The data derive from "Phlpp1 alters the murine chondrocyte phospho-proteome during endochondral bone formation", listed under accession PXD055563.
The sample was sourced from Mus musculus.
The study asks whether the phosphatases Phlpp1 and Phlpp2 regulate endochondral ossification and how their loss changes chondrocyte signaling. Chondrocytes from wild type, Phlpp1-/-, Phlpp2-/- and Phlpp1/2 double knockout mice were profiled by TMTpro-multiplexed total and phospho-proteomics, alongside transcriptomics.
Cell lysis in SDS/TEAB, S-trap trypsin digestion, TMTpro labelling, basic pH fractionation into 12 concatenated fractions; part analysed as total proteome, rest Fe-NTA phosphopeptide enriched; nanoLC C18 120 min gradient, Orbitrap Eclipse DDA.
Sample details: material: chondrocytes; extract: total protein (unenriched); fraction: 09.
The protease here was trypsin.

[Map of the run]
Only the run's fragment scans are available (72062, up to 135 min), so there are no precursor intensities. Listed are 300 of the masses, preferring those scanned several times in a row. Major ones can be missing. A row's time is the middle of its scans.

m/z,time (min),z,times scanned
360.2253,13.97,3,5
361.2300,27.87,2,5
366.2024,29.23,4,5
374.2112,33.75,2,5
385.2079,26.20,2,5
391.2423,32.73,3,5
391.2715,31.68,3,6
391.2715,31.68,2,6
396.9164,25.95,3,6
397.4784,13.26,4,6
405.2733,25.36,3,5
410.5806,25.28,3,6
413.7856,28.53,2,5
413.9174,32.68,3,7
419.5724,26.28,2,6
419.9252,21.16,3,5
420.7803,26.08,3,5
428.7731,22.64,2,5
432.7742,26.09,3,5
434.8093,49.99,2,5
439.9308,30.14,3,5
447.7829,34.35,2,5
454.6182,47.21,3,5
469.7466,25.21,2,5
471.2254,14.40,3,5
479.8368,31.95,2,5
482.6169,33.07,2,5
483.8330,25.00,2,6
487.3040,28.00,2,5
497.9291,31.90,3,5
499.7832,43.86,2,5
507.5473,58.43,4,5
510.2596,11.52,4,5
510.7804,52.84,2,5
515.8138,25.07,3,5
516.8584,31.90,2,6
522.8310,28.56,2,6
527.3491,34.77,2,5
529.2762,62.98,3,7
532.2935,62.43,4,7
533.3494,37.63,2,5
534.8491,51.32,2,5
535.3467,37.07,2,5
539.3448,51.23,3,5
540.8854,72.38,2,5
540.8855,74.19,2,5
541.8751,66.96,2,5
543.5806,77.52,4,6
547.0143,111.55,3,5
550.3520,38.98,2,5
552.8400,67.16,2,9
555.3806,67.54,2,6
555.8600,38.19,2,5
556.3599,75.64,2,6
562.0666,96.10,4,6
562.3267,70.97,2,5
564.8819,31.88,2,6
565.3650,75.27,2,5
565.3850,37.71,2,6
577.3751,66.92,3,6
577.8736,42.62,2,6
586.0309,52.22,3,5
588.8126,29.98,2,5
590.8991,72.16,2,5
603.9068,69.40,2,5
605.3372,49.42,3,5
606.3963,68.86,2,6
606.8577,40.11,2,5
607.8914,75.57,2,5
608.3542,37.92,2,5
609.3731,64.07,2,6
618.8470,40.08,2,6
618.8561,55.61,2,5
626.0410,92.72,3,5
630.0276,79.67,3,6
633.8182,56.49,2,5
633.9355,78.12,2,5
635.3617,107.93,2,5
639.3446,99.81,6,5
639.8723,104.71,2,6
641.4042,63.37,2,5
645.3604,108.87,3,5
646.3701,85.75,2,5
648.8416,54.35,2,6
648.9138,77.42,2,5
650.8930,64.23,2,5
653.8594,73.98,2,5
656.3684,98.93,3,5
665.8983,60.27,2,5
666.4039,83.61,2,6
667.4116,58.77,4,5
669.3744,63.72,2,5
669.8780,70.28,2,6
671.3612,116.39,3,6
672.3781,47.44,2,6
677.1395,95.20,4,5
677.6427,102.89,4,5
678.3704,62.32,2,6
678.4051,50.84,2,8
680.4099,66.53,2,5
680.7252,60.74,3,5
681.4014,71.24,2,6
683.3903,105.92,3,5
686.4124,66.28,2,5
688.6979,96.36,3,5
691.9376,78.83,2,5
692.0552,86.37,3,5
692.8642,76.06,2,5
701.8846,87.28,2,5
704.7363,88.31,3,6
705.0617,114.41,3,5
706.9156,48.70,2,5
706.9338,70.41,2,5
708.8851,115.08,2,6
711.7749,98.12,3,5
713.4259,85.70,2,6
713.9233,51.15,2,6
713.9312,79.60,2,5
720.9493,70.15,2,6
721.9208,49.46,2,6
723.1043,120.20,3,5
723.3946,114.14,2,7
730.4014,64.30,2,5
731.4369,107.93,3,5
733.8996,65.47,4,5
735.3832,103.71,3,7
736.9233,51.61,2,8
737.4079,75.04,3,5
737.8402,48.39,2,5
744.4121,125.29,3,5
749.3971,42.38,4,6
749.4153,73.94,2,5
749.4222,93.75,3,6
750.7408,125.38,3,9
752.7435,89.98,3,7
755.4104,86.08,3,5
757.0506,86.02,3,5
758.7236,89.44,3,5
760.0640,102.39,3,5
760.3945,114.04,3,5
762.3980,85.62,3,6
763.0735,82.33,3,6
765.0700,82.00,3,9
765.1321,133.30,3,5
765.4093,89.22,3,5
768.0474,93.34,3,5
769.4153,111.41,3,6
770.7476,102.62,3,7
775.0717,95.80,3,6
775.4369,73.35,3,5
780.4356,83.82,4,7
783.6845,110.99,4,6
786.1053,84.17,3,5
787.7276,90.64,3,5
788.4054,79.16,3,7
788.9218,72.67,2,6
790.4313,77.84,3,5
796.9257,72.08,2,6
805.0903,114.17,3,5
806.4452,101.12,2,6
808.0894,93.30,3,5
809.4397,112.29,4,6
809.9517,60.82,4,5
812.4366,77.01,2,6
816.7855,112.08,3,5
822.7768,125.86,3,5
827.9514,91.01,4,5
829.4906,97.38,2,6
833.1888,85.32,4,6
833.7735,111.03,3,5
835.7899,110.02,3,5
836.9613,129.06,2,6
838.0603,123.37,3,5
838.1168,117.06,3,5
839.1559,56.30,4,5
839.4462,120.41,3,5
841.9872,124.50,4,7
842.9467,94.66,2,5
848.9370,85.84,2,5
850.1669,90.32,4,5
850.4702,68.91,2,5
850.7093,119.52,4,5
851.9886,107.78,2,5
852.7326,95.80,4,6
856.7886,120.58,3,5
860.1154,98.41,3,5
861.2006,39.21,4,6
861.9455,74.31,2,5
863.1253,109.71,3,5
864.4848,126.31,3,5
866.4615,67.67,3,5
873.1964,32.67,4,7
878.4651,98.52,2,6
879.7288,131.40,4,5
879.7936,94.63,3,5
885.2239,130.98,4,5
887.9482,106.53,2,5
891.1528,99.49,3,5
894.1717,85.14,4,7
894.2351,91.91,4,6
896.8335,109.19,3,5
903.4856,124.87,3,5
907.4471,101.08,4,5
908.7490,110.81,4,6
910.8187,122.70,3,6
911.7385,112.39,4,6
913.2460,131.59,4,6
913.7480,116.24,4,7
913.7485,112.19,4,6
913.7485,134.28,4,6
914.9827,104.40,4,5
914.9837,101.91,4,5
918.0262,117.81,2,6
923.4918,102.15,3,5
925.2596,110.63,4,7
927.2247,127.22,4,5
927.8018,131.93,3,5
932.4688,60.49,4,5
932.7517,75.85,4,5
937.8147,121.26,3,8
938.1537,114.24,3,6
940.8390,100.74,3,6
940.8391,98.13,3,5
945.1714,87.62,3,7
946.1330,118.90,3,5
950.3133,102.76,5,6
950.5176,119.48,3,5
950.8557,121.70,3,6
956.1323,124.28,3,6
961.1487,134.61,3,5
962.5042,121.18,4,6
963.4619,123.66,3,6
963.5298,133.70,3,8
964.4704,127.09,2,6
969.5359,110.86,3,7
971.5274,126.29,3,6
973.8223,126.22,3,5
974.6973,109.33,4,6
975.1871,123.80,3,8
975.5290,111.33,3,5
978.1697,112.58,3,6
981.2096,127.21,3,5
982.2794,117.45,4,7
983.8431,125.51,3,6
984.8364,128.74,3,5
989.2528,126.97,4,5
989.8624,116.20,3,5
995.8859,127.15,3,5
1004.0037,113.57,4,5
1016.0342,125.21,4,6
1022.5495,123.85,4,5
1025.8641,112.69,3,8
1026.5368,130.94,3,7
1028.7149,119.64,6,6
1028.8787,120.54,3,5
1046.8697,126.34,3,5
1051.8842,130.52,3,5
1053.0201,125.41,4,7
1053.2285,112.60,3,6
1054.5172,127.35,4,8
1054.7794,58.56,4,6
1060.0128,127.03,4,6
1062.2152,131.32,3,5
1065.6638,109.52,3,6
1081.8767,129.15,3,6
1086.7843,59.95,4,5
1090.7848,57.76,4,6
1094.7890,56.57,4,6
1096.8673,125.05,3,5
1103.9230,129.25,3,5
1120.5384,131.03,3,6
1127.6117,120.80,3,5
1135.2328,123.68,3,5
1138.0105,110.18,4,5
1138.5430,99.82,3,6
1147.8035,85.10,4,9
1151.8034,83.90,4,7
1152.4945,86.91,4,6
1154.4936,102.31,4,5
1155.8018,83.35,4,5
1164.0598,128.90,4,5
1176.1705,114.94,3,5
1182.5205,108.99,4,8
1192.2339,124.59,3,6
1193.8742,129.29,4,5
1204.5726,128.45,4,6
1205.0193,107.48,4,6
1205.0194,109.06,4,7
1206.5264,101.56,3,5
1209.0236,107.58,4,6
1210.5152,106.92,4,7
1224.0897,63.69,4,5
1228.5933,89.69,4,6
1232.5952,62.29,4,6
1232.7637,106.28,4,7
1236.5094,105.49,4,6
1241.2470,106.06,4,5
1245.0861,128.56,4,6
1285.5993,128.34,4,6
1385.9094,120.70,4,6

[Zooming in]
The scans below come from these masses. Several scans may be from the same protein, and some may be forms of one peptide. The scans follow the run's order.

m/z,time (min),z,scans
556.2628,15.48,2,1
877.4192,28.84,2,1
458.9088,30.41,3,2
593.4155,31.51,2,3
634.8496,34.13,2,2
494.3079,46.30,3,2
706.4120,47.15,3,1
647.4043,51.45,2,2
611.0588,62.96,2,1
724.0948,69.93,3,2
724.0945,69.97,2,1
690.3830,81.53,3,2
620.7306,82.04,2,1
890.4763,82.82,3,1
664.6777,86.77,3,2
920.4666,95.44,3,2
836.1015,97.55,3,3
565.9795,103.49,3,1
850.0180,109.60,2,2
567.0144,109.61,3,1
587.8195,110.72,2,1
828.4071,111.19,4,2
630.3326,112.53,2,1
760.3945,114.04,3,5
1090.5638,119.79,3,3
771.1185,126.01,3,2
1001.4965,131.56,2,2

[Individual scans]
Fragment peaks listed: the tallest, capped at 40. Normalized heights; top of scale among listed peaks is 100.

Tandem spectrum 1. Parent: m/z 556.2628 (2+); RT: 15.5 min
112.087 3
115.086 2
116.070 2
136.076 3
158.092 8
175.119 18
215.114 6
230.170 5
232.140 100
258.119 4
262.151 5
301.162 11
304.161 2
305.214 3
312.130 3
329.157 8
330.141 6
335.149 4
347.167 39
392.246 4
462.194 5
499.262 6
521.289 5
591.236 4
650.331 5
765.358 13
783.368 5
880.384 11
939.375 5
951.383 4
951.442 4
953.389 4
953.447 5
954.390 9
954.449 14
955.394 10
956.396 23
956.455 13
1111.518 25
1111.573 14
Marked peaks:
mz,ion
175.12,y1 +R
232.14,y2 +G
347.17,y3 +N[Deamidated]
462.19,y4 +D
591.24,y5 +E
392.25,b1 +[TMTpro]-S
521.29,b2 +E
650.33,b3 +E
765.36,b4 +D
880.38,b5 +N[Deamidated]
158.09,y1-NH3
215.11,y2-NH3
329.16,y3-H2O
330.14,y3-NH3
1111.52,prec
112.09,R-NH3 immonium
305.21,intact tag
Interpretation: [TMTpro]-SEEDN[Deamidated]GR (prob. 99%)
From: Soluble calcium-activated nucleotidase 1 (Cant1, Q8VCF1)

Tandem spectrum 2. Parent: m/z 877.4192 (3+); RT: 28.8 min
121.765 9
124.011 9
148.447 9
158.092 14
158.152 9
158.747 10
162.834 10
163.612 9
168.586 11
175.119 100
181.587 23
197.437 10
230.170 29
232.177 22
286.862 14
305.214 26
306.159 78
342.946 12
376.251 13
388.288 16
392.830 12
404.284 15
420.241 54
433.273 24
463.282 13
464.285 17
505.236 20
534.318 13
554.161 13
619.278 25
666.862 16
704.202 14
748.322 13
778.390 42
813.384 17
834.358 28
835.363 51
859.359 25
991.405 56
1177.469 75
Marked peaks:
mz,ion
175.12,y1 +R
505.24,y5
619.28,y6 +N
748.32,y7 +E
991.41,y9 +DQ
1177.47,y11 +AD
433.27,b1 +[TMTpro]-Q
534.32,b2 +T
778.39,b4 +ED
158.09,y1-NH3
859.36,y8-NH3
305.21,intact tag
Interpretation: [TMTpro]-QTEDK[TMTpro]QDADDQENGSGER (prob. 99%)
From: Guanine nucleotide-binding protein-like 3 (Gnl3, Q8CI11)

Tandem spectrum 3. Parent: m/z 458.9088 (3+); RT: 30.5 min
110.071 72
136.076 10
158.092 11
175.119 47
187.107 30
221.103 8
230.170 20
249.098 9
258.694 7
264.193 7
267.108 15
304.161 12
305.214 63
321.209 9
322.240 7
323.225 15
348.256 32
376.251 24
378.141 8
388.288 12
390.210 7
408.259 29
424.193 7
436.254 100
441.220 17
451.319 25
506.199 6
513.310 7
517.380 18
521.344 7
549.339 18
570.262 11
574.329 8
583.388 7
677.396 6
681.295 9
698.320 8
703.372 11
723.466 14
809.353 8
Marked peaks:
mz,ion
175.12,y1 +R
304.16,y2 +E
441.22,y3 +H
570.26,y4 +E
698.32,y5 +Q
436.25,b1 +[TMTpro]-M
549.34,b2 +I
677.40,b3 +Q
158.09,y1-NH3
424.19,y3-NH3
681.30,y5-NH3
809.35,y6-NH3
408.26,a1
521.34,a2
249.10,internal-EH-H2O
267.11,internal-EH
110.07,H immonium
305.21,intact tag
Interpretation: [TMTpro]-MIQQEHER (prob. 99%)
From: CLK4-associating serine/arginine rich protein (Clasrp, Q8CFC7)

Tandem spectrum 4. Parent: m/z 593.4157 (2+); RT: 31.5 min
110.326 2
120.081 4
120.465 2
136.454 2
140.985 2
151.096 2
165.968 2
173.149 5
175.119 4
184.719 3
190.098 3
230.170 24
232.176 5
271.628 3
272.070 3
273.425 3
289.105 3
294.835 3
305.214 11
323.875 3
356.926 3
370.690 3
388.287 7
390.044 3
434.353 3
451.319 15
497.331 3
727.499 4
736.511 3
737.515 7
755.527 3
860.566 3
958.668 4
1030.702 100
Marked peaks: nothing assigned
Interpretation: no peptide assigned

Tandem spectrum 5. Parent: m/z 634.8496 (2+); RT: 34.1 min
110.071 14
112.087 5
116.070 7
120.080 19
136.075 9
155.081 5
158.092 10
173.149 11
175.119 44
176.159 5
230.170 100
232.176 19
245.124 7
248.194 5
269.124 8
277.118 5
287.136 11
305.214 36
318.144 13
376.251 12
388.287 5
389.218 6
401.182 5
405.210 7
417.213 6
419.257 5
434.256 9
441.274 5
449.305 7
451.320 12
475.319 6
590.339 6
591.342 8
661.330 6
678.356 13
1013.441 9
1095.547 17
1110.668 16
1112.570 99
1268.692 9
Marked peaks:
mz,ion
175.12,y1 +R
678.36,y5
591.34,b3 +[TMTpro]-SAQ
158.09,y1-NH3
661.33,y5-NH3
1268.69,prec
112.09,R-NH3 immonium
120.08,F immonium
305.21,intact tag
Interpretation: [TMTpro]-SAQENFLR (prob. 85%)
From: Xin actin-binding repeat-containing protein 2 (Xirp2, Q4U4S6)

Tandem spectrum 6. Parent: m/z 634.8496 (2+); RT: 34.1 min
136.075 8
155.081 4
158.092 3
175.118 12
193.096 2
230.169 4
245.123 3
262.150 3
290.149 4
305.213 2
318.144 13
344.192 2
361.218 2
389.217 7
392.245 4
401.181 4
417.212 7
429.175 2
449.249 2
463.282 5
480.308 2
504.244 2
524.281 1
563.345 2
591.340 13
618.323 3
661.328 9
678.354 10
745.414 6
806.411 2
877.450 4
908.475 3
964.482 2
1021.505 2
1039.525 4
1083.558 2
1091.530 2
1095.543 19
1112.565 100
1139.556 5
The same precursor as scan 5 and at about the same time. The peaks in common include scan 5's b3, y1 and y5.
Marked peaks:
mz,ion
175.12,y1 +R
678.35,y5
806.41,y6 +Q
877.45,y7 +A
392.25,b1 +[TMTpro]-S
463.28,b2 +A
591.34,b3 +Q
158.09,y1-NH3
661.33,y5-NH3
563.35,a3
504.24,internal-ENFL
305.21,intact tag
Interpretation: [TMTpro]-SAQENFLR (prob. 95%)
From: Xin actin-binding repeat-containing protein 2 (Xirp2, Q4U4S6)

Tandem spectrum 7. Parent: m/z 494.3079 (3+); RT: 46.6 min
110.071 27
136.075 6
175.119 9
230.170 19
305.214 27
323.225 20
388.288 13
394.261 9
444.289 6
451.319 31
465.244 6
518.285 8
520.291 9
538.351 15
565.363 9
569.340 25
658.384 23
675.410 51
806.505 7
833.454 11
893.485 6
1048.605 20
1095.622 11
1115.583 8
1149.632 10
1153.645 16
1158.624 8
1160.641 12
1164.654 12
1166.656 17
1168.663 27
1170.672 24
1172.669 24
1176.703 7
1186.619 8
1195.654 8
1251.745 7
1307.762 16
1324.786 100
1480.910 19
Marked peaks:
mz,ion
451.32,y1 +K[TMTpro]
565.36,y2 +N
806.51,y4 +IQ
675.41,b3 +[TMTpro]-RVD
658.38,b3-NH3
1480.91,prec
305.21,intact tag
Interpretation: [TMTpro]-RVDIQNK[TMTpro] (prob. 98%)
From: Transcriptional activator protein Pur-alpha (Pura, P42669)

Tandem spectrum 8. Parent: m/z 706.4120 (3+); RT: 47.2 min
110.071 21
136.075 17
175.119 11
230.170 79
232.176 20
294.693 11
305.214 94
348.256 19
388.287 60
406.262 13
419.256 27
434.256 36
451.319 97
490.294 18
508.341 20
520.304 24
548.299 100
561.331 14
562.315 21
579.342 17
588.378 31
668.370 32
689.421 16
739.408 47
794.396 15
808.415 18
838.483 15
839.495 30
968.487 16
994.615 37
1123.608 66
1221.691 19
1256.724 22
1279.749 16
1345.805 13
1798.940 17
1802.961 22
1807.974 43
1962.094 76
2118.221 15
Marked peaks:
mz,ion
451.32,y1 +K[TMTpro]
508.34,y2 +G
668.37,y3 +C[Carbamidomethyl]
739.41,y4 +A
838.48,y5 +V
1123.61,y8 +PST
434.26,b1 +[TMTpro]-E
562.32,b2 +Q
994.62,b3 +K[TMTpro]
1279.75,b6 +PST
406.26,a1
305.21,intact tag
Interpretation: [TMTpro]-EQK[TMTpro]PSTVAC[Carbamidomethyl]GK[TMTpro] (prob. 99%)
From: La-related protein 4B (Larp4b, Q6A0A2)

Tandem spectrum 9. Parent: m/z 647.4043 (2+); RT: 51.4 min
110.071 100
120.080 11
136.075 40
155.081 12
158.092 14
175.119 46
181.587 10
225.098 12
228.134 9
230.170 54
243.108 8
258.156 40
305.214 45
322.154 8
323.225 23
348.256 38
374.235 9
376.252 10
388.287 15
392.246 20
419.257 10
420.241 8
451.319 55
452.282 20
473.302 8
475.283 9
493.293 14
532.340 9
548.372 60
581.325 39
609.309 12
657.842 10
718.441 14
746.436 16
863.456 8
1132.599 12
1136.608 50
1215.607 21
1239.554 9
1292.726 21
Marked peaks:
mz,ion
451.32,y1 +K[TMTpro]
548.37,y2 +P
392.25,b1 +[TMTpro]-S
493.29,b2 +T
746.44,b5 +PGV
475.28,b2-H2O
718.44,a5
305.21,intact tag
Interpretation: [TMTpro]-STPGVPK[TMTpro] (prob. 90%)
From: La-related protein 4B (Larp4b, Q6A0A2) (or a close relative)

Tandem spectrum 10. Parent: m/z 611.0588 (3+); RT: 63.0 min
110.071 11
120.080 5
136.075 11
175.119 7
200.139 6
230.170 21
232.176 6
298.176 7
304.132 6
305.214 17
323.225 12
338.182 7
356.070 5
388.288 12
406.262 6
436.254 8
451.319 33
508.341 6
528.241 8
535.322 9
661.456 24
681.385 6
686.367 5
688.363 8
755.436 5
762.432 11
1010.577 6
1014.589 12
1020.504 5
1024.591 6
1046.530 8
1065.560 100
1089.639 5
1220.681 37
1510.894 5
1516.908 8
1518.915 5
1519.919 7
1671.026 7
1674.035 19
Marked peaks:
mz,ion
451.32,y1 +K[TMTpro]
661.46,y3 +PI
406.26,b1 +[TMTpro]-T
681.39,b3 +FQ
535.32,b2-H2O
120.08,F immonium
305.21,intact tag
Interpretation: [TMTpro]-TFQGK[TMTpro]PIK[TMTpro] (prob. 95%)
From: La-related protein 4B (Larp4b, Q6A0A2)

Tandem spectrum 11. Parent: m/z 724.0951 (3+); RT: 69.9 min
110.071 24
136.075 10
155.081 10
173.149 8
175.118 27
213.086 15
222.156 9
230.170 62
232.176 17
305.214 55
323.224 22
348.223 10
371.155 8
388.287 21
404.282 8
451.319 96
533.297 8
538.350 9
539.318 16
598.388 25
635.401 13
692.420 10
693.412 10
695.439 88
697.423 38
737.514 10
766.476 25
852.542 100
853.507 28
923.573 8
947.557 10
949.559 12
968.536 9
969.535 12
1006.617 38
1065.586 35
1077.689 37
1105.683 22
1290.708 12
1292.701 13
Marked peaks:
mz,ion
451.32,y1 +K[TMTpro]
598.39,y2 +F
695.44,y3 +P
348.22,y3²⁺
766.48,y4 +A
853.51,y5 +S
968.54,y6 +N[Deamidated]
1065.59,y7 +P
533.30,y7²⁺
737.51,b1 +[TMTpro]-K[TMTpro]
852.54,b2 +D
1006.62,b4 +PG
1105.68,b5 +V
1077.69,a5
155.08,internal-PG
213.09,internal-DP
371.16,internal-PN[Deamidated]SA
305.21,intact tag
Interpretation: [TMTpro]-K[TMTpro]DPGVPN[Deamidated]SAPFK[TMTpro] (prob. 99%)
From: Guanine nucleotide-binding protein-like 3 (Gnl3, Q8CI11)

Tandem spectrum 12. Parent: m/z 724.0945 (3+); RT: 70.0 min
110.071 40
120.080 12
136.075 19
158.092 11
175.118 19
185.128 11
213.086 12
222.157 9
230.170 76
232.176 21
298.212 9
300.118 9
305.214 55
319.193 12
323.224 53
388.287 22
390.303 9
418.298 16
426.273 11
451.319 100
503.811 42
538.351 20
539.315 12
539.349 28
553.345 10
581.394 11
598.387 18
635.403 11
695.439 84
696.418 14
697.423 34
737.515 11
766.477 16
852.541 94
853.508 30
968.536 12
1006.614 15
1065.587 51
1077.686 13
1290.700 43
The same precursor as scan 11 and at about the same time. Shared peaks include scan 11's b4, y1, y2, y3, y4, y5, y6 and y7.
Marked peaks:
mz,ion
451.32,y1 +K[TMTpro]
598.39,y2 +F
695.44,y3 +P
766.48,y4 +A
853.51,y5 +S
968.54,y6 +N[Deamidated]
1065.59,y7 +P
737.52,b1 +[TMTpro]-K[TMTpro]
852.54,b2 +D
1006.61,b4 +PG
503.81,b4²⁺
553.35,b5²⁺ +V
213.09,internal-DP
300.12,internal-PN[Deamidated]S
120.08,F immonium
305.21,intact tag
Interpretation: [TMTpro]-K[TMTpro]DPGVPN[Deamidated]SAPFK[TMTpro] (prob. 99%)
From: Guanine nucleotide-binding protein-like 3 (Gnl3, Q8CI11)

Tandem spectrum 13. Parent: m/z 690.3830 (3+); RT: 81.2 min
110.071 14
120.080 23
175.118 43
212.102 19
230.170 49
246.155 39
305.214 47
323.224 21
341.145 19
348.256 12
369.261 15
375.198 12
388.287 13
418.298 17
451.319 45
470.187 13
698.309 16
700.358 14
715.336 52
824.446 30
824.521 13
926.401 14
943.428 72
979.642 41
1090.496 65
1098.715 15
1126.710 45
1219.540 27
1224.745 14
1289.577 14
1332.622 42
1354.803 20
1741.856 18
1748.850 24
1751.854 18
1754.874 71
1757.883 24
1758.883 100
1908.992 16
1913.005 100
Marked peaks:
mz,ion
175.12,y1 +R
246.16,y2 +A
375.20,y3 +E
715.34,y6 +PNE
943.43,y8 +PM
1090.50,y9 +F
1219.54,y10 +E
1332.62,y11 +I
369.26,b1²⁺ +[TMTpro]-K[TMTpro]
979.64,b3 +IE
1126.71,b4 +F
1354.80,b6 +PM
698.31,y6-NH3
926.40,y8-NH3
1098.72,a4
212.10,internal-PN
341.15,internal-PNE
470.19,internal-PNEE
120.08,F immonium
305.21,intact tag
Interpretation: [TMTpro]-K[TMTpro]IEFPMPNEEAR (prob. 99%)
From: 26S proteasome regulatory subunit 6A (Psmc3, O88685)

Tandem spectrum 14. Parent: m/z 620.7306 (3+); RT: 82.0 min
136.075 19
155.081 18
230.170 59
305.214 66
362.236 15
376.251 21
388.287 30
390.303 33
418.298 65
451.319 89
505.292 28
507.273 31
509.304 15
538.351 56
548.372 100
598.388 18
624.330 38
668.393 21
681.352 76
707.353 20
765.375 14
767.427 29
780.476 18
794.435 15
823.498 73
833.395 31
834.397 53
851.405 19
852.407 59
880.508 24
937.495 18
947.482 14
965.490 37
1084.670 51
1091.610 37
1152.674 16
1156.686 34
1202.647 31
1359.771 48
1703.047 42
Marked peaks:
mz,ion
451.32,y1 +K[TMTpro]
548.37,y2 +P
507.27,b2 +[TMTpro]-SD
767.43,b4 +LF
880.51,b5 +L
305.21,intact tag
Interpretation: [TMTpro]-SDLFLK[TMTpro]PK[TMTpro] (prob. 90%)
From: Regulator of G-protein signaling 10 (Rgs10, Q9CQE5)

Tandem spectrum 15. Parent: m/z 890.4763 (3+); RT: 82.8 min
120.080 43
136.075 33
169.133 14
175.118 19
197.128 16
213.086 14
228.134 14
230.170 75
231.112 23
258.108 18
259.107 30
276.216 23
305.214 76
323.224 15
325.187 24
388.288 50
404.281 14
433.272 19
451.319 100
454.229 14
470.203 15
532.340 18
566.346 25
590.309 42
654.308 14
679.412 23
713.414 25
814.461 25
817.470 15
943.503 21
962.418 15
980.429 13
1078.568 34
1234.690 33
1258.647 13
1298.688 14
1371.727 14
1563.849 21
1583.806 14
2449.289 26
Marked peaks:
mz,ion
451.32,y1 +K[TMTpro]
566.35,y2 +D
713.41,y3 +F
814.46,y4 +T
943.50,y5 +E
1258.65,y8 +SEV
1371.73,y9 +L
1583.81,y11 +PD
654.31,b3 +[TMTpro]-M[Oxidation]SD
1298.69,b6 +K[TMTpro]PD
590.31,b3-CH4SO
1234.69,b6-CH4SO
1563.85,b9-CH4SO
120.08,F immonium
305.21,intact tag
Interpretation: [TMTpro]-M[Oxidation]SDK[TMTpro]PDLSEVETFDK[TMTpro] (prob. 99%)
From: Thymosin beta 15b like (Tmsb15l, Q8C0W0)

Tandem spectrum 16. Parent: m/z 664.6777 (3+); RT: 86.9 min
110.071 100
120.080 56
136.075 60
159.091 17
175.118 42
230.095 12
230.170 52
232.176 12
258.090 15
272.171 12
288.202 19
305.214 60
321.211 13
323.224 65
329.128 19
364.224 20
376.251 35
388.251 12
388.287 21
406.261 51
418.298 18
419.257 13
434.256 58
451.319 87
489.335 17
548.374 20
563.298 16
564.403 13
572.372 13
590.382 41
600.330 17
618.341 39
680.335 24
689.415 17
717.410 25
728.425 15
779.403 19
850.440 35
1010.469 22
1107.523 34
Marked peaks:
mz,ion
175.12,y1 +R
680.34,y6
779.40,y7 +V
850.44,y8 +A
1010.47,y9 +C[Carbamidomethyl]
1107.52,y10 +P
434.26,b1 +[TMTpro]-E
618.34,b3 +PS
717.41,b4 +V
600.33,b3-H2O
406.26,a1
689.42,a4
329.13,internal-APC[Carbamidomethyl]
120.08,F immonium
305.21,intact tag
Interpretation: [TMTpro]-EPSVPAPC[Carbamidomethyl]AVSAAFER (prob. 99%)
From: La-related protein 4B (Larp4b, Q6A0A2)

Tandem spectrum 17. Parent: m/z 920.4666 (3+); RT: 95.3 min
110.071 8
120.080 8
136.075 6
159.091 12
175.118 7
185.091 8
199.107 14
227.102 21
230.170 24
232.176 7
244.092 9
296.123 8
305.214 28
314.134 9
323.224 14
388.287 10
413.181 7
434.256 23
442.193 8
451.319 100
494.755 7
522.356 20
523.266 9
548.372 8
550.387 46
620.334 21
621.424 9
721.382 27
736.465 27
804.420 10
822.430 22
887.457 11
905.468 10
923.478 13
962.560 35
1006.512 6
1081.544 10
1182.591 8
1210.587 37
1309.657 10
Marked peaks:
mz,ion
451.32,y1 +K[TMTpro]
550.39,y2 +V
736.47,y3 +W
962.56,y5 +PE
434.26,b1 +[TMTpro]-E
620.33,b2 +W
721.38,b3 +T
822.43,b4 +T
923.48,b5 +T
1081.54,b7 +TG
1210.59,b8 +E
1309.66,b9 +V
804.42,b4-H2O
905.47,b5-H2O
1006.51,b6-H2O
1182.59,a8
199.11,internal-PE-CO
227.10,internal-PE
244.09,internal-NE
413.18,internal-PEW
159.09,W immonium
305.21,intact tag
Interpretation: [TMTpro]-EWTTTTGEVMNENPEWVK[TMTpro] (prob. 99%)
From: Soluble calcium-activated nucleotidase 1 (Cant1, Q8VCF1)

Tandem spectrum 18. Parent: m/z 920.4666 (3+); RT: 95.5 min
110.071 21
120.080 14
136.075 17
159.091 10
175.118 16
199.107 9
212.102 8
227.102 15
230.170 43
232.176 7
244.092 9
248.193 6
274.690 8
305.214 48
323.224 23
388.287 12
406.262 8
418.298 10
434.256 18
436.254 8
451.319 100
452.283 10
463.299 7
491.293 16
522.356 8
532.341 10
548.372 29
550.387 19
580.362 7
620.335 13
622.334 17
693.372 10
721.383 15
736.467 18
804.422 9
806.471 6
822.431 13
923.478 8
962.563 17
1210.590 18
Same precursor as scan 17 and at about the same time. Shared peaks include scan 17's b3, b4, b5, b8, y1, y2, y3 and y5.
Marked peaks:
mz,ion
451.32,y1 +K[TMTpro]
550.39,y2 +V
736.47,y3 +W
962.56,y5 +PE
434.26,b1 +[TMTpro]-E
620.34,b2 +W
721.38,b3 +T
822.43,b4 +T
923.48,b5 +T
1210.59,b8 +TGE
804.42,b4-H2O
406.26,a1
199.11,internal-PE-CO
212.10,internal-NP
227.10,internal-PE
244.09,internal-NE
159.09,W immonium
305.21,intact tag
Interpretation: [TMTpro]-EWTTTTGEVMNENPEWVK[TMTpro] (prob. 99%)
From: Soluble calcium-activated nucleotidase 1 (Cant1, Q8VCF1)

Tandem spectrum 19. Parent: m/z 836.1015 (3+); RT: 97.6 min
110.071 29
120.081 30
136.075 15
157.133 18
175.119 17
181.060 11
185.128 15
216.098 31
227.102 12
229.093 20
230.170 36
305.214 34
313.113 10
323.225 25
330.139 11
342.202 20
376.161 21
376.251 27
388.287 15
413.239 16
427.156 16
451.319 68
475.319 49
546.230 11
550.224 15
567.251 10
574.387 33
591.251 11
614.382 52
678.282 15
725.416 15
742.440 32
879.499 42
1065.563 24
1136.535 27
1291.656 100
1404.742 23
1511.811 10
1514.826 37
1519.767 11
Marked peaks:
mz,ion
451.32,y1 +K[TMTpro]
614.38,y2 +Y
742.44,y3 +Q
879.50,y4 +H
1065.56,y6 +GE
1291.66,y8 +PE
1404.74,y9 +L
1519.77,y10 +D
216.10,b2 +SQ
330.14,b3 +N
591.25,b5 +NF
725.42,y3-NH3
313.11,b3-NH3
427.16,b4-NH3
157.13,internal-AI-CO
185.13,internal-AI
227.10,internal-PE
229.09,internal-NN
342.20,internal-ILD
376.16,internal-NNF
413.24,internal-AILD
550.22,internal-PEGEH
678.28,internal-PEGEHQ
110.07,H immonium
120.08,F immonium
136.08,Y immonium
305.21,intact tag
Interpretation: SQNNFVAILDLPEGEHQYK[TMTpro] (prob. 99%)
From: 5'-AMP-activated protein kinase subunit beta-1 (Prkab1, Q9R078)

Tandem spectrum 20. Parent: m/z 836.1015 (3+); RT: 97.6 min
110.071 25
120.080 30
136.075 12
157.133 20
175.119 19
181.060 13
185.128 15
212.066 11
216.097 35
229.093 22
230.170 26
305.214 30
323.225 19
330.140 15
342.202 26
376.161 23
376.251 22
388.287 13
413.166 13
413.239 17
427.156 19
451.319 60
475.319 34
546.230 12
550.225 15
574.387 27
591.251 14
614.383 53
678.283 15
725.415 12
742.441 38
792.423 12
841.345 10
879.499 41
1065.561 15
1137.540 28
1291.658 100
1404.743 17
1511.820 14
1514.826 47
Same precursor as scan 19 and at about the same time. Recurring here: scan 19's b5, y1, y2, y3, y4, y6, y8 and y9.
Marked peaks:
mz,ion
451.32,y1 +K[TMTpro]
614.38,y2 +Y
742.44,y3 +Q
879.50,y4 +H
1065.56,y6 +GE
1291.66,y8 +PE
1404.74,y9 +L
216.10,b2 +SQ
330.14,b3 +N
591.25,b5 +NF
725.42,y3-NH3
427.16,b4-NH3
157.13,internal-AI-CO
185.13,internal-AI
229.09,internal-NN
342.20,internal-ILD
376.16,internal-NNF
413.17,internal-PEGE
413.24,internal-AILD
550.23,internal-PEGEH
678.28,internal-PEGEHQ
110.07,H immonium
120.08,F immonium
136.08,Y immonium
305.21,intact tag
Interpretation: SQNNFVAILDLPEGEHQYK[TMTpro] (prob. 99%)
From: 5'-AMP-activated protein kinase subunit beta-1 (Prkab1, Q9R078)

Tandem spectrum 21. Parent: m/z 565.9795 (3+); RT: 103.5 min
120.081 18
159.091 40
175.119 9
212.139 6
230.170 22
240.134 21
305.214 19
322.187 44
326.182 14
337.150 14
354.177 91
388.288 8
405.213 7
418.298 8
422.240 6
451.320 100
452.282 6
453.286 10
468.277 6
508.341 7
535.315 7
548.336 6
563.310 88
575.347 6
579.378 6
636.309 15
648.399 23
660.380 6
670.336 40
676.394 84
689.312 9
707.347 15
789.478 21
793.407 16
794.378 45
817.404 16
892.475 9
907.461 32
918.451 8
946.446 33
Marked peaks:
mz,ion
175.12,y1 +R
322.19,y2 +F
636.31,y5 +AQD
707.35,y6 +A
354.18,y6²⁺
794.38,y7 +S
907.46,y8 +L
563.31,b3 +[TMTpro]-GSN
676.39,b4 +L
789.48,b5 +L
535.32,a3
648.40,a4
120.08,F immonium
305.21,intact tag
Interpretation: [TMTpro]-GSNLLLSAAQDFR (prob. 90%)
From: Soluble calcium-activated nucleotidase 1 (Cant1, Q8VCF1)

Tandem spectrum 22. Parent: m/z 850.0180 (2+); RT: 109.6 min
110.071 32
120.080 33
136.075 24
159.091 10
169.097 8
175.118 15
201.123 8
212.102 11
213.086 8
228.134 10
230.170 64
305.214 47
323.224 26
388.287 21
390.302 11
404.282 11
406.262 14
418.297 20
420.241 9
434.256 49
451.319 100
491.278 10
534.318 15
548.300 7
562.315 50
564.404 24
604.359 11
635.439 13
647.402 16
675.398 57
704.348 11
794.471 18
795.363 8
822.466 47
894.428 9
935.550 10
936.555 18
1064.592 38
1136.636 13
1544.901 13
Marked peaks:
mz,ion
451.32,y1 +K[TMTpro]
564.40,y2 +L
635.44,y3 +A
434.26,b1 +[TMTpro]-E
562.32,b2 +Q
675.40,b3 +L
822.47,b4 +F
935.55,b5 +L
1064.59,b6 +E
406.26,a1
534.32,a2
647.40,a3
794.47,a4
120.08,F immonium
305.21,intact tag
Interpretation: [TMTpro]-EQLFLEALK[TMTpro] (prob. 99%)
From: IgG receptor FcRn large subunit p51 (Fcgrt, Q61559)

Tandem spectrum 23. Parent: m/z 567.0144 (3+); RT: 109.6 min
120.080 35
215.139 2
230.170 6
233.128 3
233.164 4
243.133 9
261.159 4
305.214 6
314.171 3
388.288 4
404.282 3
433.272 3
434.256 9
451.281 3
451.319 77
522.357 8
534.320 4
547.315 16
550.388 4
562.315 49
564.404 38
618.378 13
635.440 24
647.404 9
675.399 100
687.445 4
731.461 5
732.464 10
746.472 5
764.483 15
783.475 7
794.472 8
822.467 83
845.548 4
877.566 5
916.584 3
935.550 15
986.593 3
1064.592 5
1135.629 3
The same neutral mass as scan 22, at another charge and at about the same time. The peaks in common include scan 22's b2, b3, b4, b5, b6, y1, y2 and y3.
Marked peaks:
mz,ion
451.32,y1 +K[TMTpro]
564.40,y2 +L
635.44,y3 +A
764.48,y4 +E
877.57,y5 +L
434.26,b1 +[TMTpro]-E
562.32,b2 +Q
675.40,b3 +L
822.47,b4 +F
935.55,b5 +L
1064.59,b6 +E
1135.63,b7 +A
746.47,y4-H2O
534.32,a2
647.40,a3
794.47,a4
215.14,internal-LE-CO
233.16,internal-LF-CO
243.13,internal-LE
261.16,internal-LF
314.17,internal-LEA
120.08,F immonium
305.21,intact tag
Interpretation: [TMTpro]-EQLFLEALK[TMTpro] (prob. 99%)
From: IgG receptor FcRn large subunit p51 (Fcgrt, Q61559)

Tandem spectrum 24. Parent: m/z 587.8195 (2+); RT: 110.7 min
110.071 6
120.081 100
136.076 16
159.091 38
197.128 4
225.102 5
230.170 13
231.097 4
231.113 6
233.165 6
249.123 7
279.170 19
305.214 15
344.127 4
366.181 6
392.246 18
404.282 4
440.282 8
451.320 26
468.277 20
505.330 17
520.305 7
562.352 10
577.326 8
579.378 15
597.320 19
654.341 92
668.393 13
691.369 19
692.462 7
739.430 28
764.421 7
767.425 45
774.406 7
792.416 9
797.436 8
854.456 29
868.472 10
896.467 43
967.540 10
Marked peaks:
mz,ion
279.17,y2 +FI
468.28,b1 +[TMTpro]-Y
597.32,b2 +E
654.34,b3 +G
767.43,b4 +I
896.47,b5 +E
440.28,a1
739.43,a4
868.47,a5
120.08,F immonium
136.08,Y immonium
305.21,intact tag
Interpretation: [TMTpro]-YEGIEFI (prob. 95%)
From: Soluble calcium-activated nucleotidase 1 (Cant1, Q8VCF1)

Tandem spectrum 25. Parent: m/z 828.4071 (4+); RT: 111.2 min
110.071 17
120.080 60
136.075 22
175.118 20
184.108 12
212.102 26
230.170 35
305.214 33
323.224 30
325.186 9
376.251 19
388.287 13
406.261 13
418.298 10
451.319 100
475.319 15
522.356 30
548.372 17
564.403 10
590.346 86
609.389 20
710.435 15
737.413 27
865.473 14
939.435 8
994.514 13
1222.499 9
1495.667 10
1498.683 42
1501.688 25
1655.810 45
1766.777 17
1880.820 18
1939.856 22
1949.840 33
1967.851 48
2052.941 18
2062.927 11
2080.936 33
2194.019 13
Marked peaks:
mz,ion
451.32,y1 +K[TMTpro]
522.36,y2 +A
609.39,y3 +S
710.44,y4 +T
376.25,b1 +[TMTpro]-A
475.32,b2 +V
590.35,b3 +D
737.41,b4 +F
865.47,b5 +Q
994.51,b6 +E
1766.78,b13
1880.82,b14 +N
1967.85,b15 +S
2080.94,b16 +L
2194.02,b17 +L
1949.84,b15-H2O
2062.93,b16-H2O
1939.86,a15
2052.94,a16
1655.81,prec²⁺
120.08,F immonium
136.08,Y immonium
305.21,intact tag
Interpretation: [TMTpro]-AVDFQEAQSYADDNSLLFMETSAK[TMTpro] with a sodium ion in place of a proton (+21.982 Da); the site is not settled (prob. 90%)
From: Ras-related protein Rab-5A (Rab5a, Q9CQD1)

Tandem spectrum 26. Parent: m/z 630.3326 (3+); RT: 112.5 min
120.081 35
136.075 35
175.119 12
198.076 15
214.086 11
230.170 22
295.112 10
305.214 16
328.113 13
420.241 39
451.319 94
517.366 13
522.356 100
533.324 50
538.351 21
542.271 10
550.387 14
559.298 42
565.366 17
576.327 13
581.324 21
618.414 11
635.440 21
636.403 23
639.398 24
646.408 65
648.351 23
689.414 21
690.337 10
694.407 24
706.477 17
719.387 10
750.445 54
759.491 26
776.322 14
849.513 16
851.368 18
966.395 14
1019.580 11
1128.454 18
Marked peaks:
mz,ion
451.32,y1 +K[TMTpro]
522.36,y2 +A
635.44,y3 +I
706.48,y4 +A
776.32,b7
618.41,y3-NH3
120.08,F immonium
305.21,intact tag
Interpretation: TSMNVNEIFM[Oxidation]AIAK[TMTpro] (prob. 85%)
From: Ras-related protein Rab-5A (Rab5a, Q9CQD1)

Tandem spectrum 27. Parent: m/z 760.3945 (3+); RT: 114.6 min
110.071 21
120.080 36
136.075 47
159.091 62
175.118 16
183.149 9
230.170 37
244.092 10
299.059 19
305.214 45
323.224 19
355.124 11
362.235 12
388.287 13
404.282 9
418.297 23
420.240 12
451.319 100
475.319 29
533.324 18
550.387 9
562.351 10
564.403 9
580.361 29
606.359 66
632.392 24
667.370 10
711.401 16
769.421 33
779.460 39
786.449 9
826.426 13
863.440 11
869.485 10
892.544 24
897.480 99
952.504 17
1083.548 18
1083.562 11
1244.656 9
Marked peaks:
mz,ion
451.32,y1 +K[TMTpro]
580.36,y2 +E
711.40,y3 +M
826.43,y4 +D
362.24,b1 +[TMTpro]-G
475.32,b2 +L
606.36,b3 +M
769.42,b4 +Y
897.48,b5 +Q
1083.56,b6 +W
562.35,y2-H2O
869.49,a5
244.09,internal-QD
136.08,Y immonium
159.09,W immonium
305.21,intact tag
Interpretation: [TMTpro]-GLMYQWIEQDMEK[TMTpro] (prob. 99%)
From: 5'-nucleotidase domain containing 2 (Nt5dc2, A0A2I3BR81)

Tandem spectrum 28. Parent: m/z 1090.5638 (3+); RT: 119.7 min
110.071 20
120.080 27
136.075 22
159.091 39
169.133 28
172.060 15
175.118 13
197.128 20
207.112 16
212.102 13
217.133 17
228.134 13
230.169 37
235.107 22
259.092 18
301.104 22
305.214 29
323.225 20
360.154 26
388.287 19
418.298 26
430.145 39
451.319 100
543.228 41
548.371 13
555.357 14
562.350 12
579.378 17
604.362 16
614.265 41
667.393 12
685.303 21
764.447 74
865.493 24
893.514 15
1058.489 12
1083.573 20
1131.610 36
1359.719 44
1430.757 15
Marked peaks:
mz,ion
451.32,y1 +K[TMTpro]
418.30,b1 +[TMTpro]-I
555.36,b2 +H
1131.61,b7
1359.72,b9 +ID
1430.76,b10 +A
110.07,H immonium
120.08,F immonium
136.08,Y immonium
159.09,W immonium
305.21,intact tag
Interpretation: [TMTpro]-IHIGNYEIDAWYFSPFPEDYGK[TMTpro] (prob. 55%)
From: Histone acetyltransferase KAT8 (Kat8, Q9D1P2), if the peptide is right

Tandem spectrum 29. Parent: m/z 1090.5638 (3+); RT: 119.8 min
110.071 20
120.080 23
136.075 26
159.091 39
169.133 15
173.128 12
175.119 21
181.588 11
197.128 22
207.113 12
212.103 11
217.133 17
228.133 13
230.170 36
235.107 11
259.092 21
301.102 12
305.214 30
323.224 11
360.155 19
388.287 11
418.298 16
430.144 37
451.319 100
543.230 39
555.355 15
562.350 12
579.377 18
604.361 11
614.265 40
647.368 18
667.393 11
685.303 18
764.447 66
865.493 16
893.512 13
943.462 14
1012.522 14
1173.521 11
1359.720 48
Marked peaks:
mz,ion
451.32,y1 +K[TMTpro]
1012.52,y6
418.30,b1 +[TMTpro]-I
555.36,b2 +H
1359.72,b9
110.07,H immonium
120.08,F immonium
136.08,Y immonium
159.09,W immonium
305.21,intact tag
Interpretation: [TMTpro]-IHIGNYEIDAWYFSPFPEDYGK[TMTpro] (prob. 45%)
From: Histone acetyltransferase KAT8 (Kat8, Q9D1P2), if the peptide is right

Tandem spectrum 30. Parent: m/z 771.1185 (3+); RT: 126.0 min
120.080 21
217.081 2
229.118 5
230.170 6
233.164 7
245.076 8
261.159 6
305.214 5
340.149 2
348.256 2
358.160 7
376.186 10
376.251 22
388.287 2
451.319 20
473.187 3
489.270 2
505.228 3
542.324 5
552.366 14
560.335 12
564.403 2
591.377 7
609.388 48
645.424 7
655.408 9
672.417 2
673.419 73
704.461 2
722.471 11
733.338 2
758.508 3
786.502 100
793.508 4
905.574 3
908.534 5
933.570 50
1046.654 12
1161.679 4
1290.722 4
Marked peaks:
mz,ion
451.32,y1 +K[TMTpro]
552.37,y2 +T
609.39,y3 +G
722.47,y4 +I
793.51,y5 +A
908.53,y6 +D
376.25,b1 +[TMTpro]-A
560.34,b3 +PS
673.42,b4 +I
786.50,b5 +I
933.57,b6 +F
1046.65,b7 +I
1161.68,b8 +D
1290.72,b9 +E
591.38,y3-H2O
704.46,y4-H2O
542.32,b3-H2O
655.41,b4-H2O
348.26,a1
645.42,a4
758.51,a5
905.57,a6
217.08,internal-DE-CO
229.12,internal-ID
233.16,internal-IF-CO
245.08,internal-DE
261.16,internal-IF
340.15,internal-IDE-H2O
358.16,internal-IDE
376.19,internal-FID
473.19,internal-DELD
489.27,internal-IFID
505.23,internal-FIDE
120.08,F immonium
305.21,intact tag
Interpretation: [TMTpro]-APSIIFIDELDAIGTK[TMTpro] (prob. 99%)
From: 26S proteasome regulatory subunit 6A (Psmc3, O88685)

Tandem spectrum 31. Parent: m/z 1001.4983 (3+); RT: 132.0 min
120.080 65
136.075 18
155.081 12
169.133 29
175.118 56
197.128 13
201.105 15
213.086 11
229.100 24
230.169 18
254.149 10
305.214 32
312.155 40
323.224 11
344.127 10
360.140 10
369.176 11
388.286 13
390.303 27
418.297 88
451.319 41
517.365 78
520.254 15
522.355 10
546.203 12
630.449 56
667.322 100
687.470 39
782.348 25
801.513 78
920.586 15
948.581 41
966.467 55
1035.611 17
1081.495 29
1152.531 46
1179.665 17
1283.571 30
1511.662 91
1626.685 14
Marked peaks:
mz,ion
175.12,y1 +R
520.25,y4 +MVD
667.32,y5 +F
782.35,y6 +D
966.47,y8 +AI
1081.50,y9 +D
1152.53,y10 +A
1283.57,y11 +M
1511.66,y13 +PM
1626.69,y14 +D
418.30,b1 +[TMTpro]-I
517.37,b2 +V
630.45,b3 +L
687.47,b4 +G
801.51,b5 +N
948.58,b6 +F
1035.61,b7 +S
1179.67,b9 +SG
390.30,a1
920.59,a6
155.08,internal-GP
169.13,internal-PV-CO
197.13,internal-PV
201.11,internal-PM-CO
213.09,internal-DP
229.10,internal-PM
254.15,internal-GPV
312.16,internal-PVD
344.13,internal-DPM
360.14,internal-PMM
369.18,internal-GPVD
546.20,internal-PMMAD
120.08,F immonium
305.21,intact tag
Interpretation: [TMTpro]-IVLGNFSSGPVDPMMADAIDFMVDR at M+1 (prob. 99%)
From: Maspardin (Spg21, Q9CQC8)

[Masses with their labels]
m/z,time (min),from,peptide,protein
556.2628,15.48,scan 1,[TMTpro]-SEEDN[Deamidated]GR,Cant1
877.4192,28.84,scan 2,[TMTpro]-QTEDK[TMTpro]QDADDQENGSGER,Gnl3
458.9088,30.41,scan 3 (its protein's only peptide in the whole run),[TMTpro]-MIQQEHER,Clasrp (rests on one peptide)
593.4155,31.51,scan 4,unknown,-
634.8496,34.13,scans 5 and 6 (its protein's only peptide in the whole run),[TMTpro]-SAQENFLR,Xirp2 (rests on one peptide)
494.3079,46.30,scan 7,[TMTpro]-RVDIQNK[TMTpro],Pura
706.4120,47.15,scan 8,[TMTpro]-EQK[TMTpro]PSTVAC[Carbamidomethyl]GK[TMTpro],Larp4b
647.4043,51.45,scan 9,[TMTpro]-STPGVPK[TMTpro],Larp4b (or a close relative)
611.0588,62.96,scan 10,[TMTpro]-TFQGK[TMTpro]PIK[TMTpro],Larp4b
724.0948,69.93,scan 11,[TMTpro]-K[TMTpro]DPGVPN[Deamidated]SAPFK[TMTpro],Gnl3
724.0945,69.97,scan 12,[TMTpro]-K[TMTpro]DPGVPN[Deamidated]SAPFK[TMTpro],Gnl3
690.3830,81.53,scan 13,[TMTpro]-K[TMTpro]IEFPMPNEEAR,Psmc3
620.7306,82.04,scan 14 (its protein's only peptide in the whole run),[TMTpro]-SDLFLK[TMTpro]PK[TMTpro],Rgs10 (rests on one peptide)
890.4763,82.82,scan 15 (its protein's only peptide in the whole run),[TMTpro]-M[Oxidation]SDK[TMTpro]PDLSEVETFDK[TMTpro],Tmsb15l (rests on one peptide)
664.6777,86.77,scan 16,[TMTpro]-EPSVPAPC[Carbamidomethyl]AVSAAFER,Larp4b
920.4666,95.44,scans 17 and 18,[TMTpro]-EWTTTTGEVMNENPEWVK[TMTpro],Cant1
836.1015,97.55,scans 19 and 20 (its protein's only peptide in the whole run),SQNNFVAILDLPEGEHQYK[TMTpro],Prkab1 (rests on one peptide)
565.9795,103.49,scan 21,[TMTpro]-GSNLLLSAAQDFR,Cant1
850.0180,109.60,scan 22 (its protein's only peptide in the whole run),[TMTpro]-EQLFLEALK[TMTpro],Fcgrt (rests on one peptide)
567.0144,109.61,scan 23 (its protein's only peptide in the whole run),[TMTpro]-EQLFLEALK[TMTpro],Fcgrt (rests on one peptide)
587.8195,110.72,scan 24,[TMTpro]-YEGIEFI,Cant1
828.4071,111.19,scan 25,[TMTpro]-AVDFQEAQSYADDNSLLFMETSAK[TMTpro] + a sodium ion in place of a proton (+21.982 Da) (site open),Rab5a
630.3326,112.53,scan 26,TSMNVNEIFM[Oxidation]AIAK[TMTpro],Rab5a
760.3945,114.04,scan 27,[TMTpro]-GLMYQWIEQDMEK[TMTpro],Nt5dc2
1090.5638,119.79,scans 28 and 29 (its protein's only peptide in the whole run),[TMTpro]-IHIGNYEIDAWYFSPFPEDYGK[TMTpro] (uncertain),"Kat8, if the peptide is right (rests on one peptide)"
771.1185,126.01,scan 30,[TMTpro]-APSIIFIDELDAIGTK[TMTpro],Psmc3
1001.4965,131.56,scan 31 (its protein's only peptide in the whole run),[TMTpro]-IVLGNFSSGPVDPMMADAIDFMVDR at M+1,Spg21 (rests on one peptide)

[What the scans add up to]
- Scans 1, 17, 18, 21 and 24: 4 peptides of Soluble calcium-activated nucleotidase 1 (Cant1, Q8VCF1). These scans cover residues 234-251, 318-330, 365-371 and 397-403 of its 403 residues.
- Scans 2, 11 and 12: 2 peptides of Guanine nucleotide-binding protein-like 3 (Gnl3, Q8CI11). These scans cover residues 46-57 and 471-488 of its 538 residues.
- Scans 8, 9, 10 and 16: 4 peptides of La-related protein 4B (Larp4b, Q6A0A2). These scans cover residues 300-307, 585-600, 674-684 and 704-710 of its 741 residues. 1 of the peptides could also come from a close relative.
- Scans 13 and 30: 2 peptides of 26S proteasome regulatory subunit 6A (Psmc3, O88685). These scans cover residues 282-297 and 354-365 of its 442 residues.
- Scans 25 and 26: 2 peptides of Ras-related protein Rab-5A (Rab5a, Q9CQD1). These scans cover residues 142-179 of its 215 residues.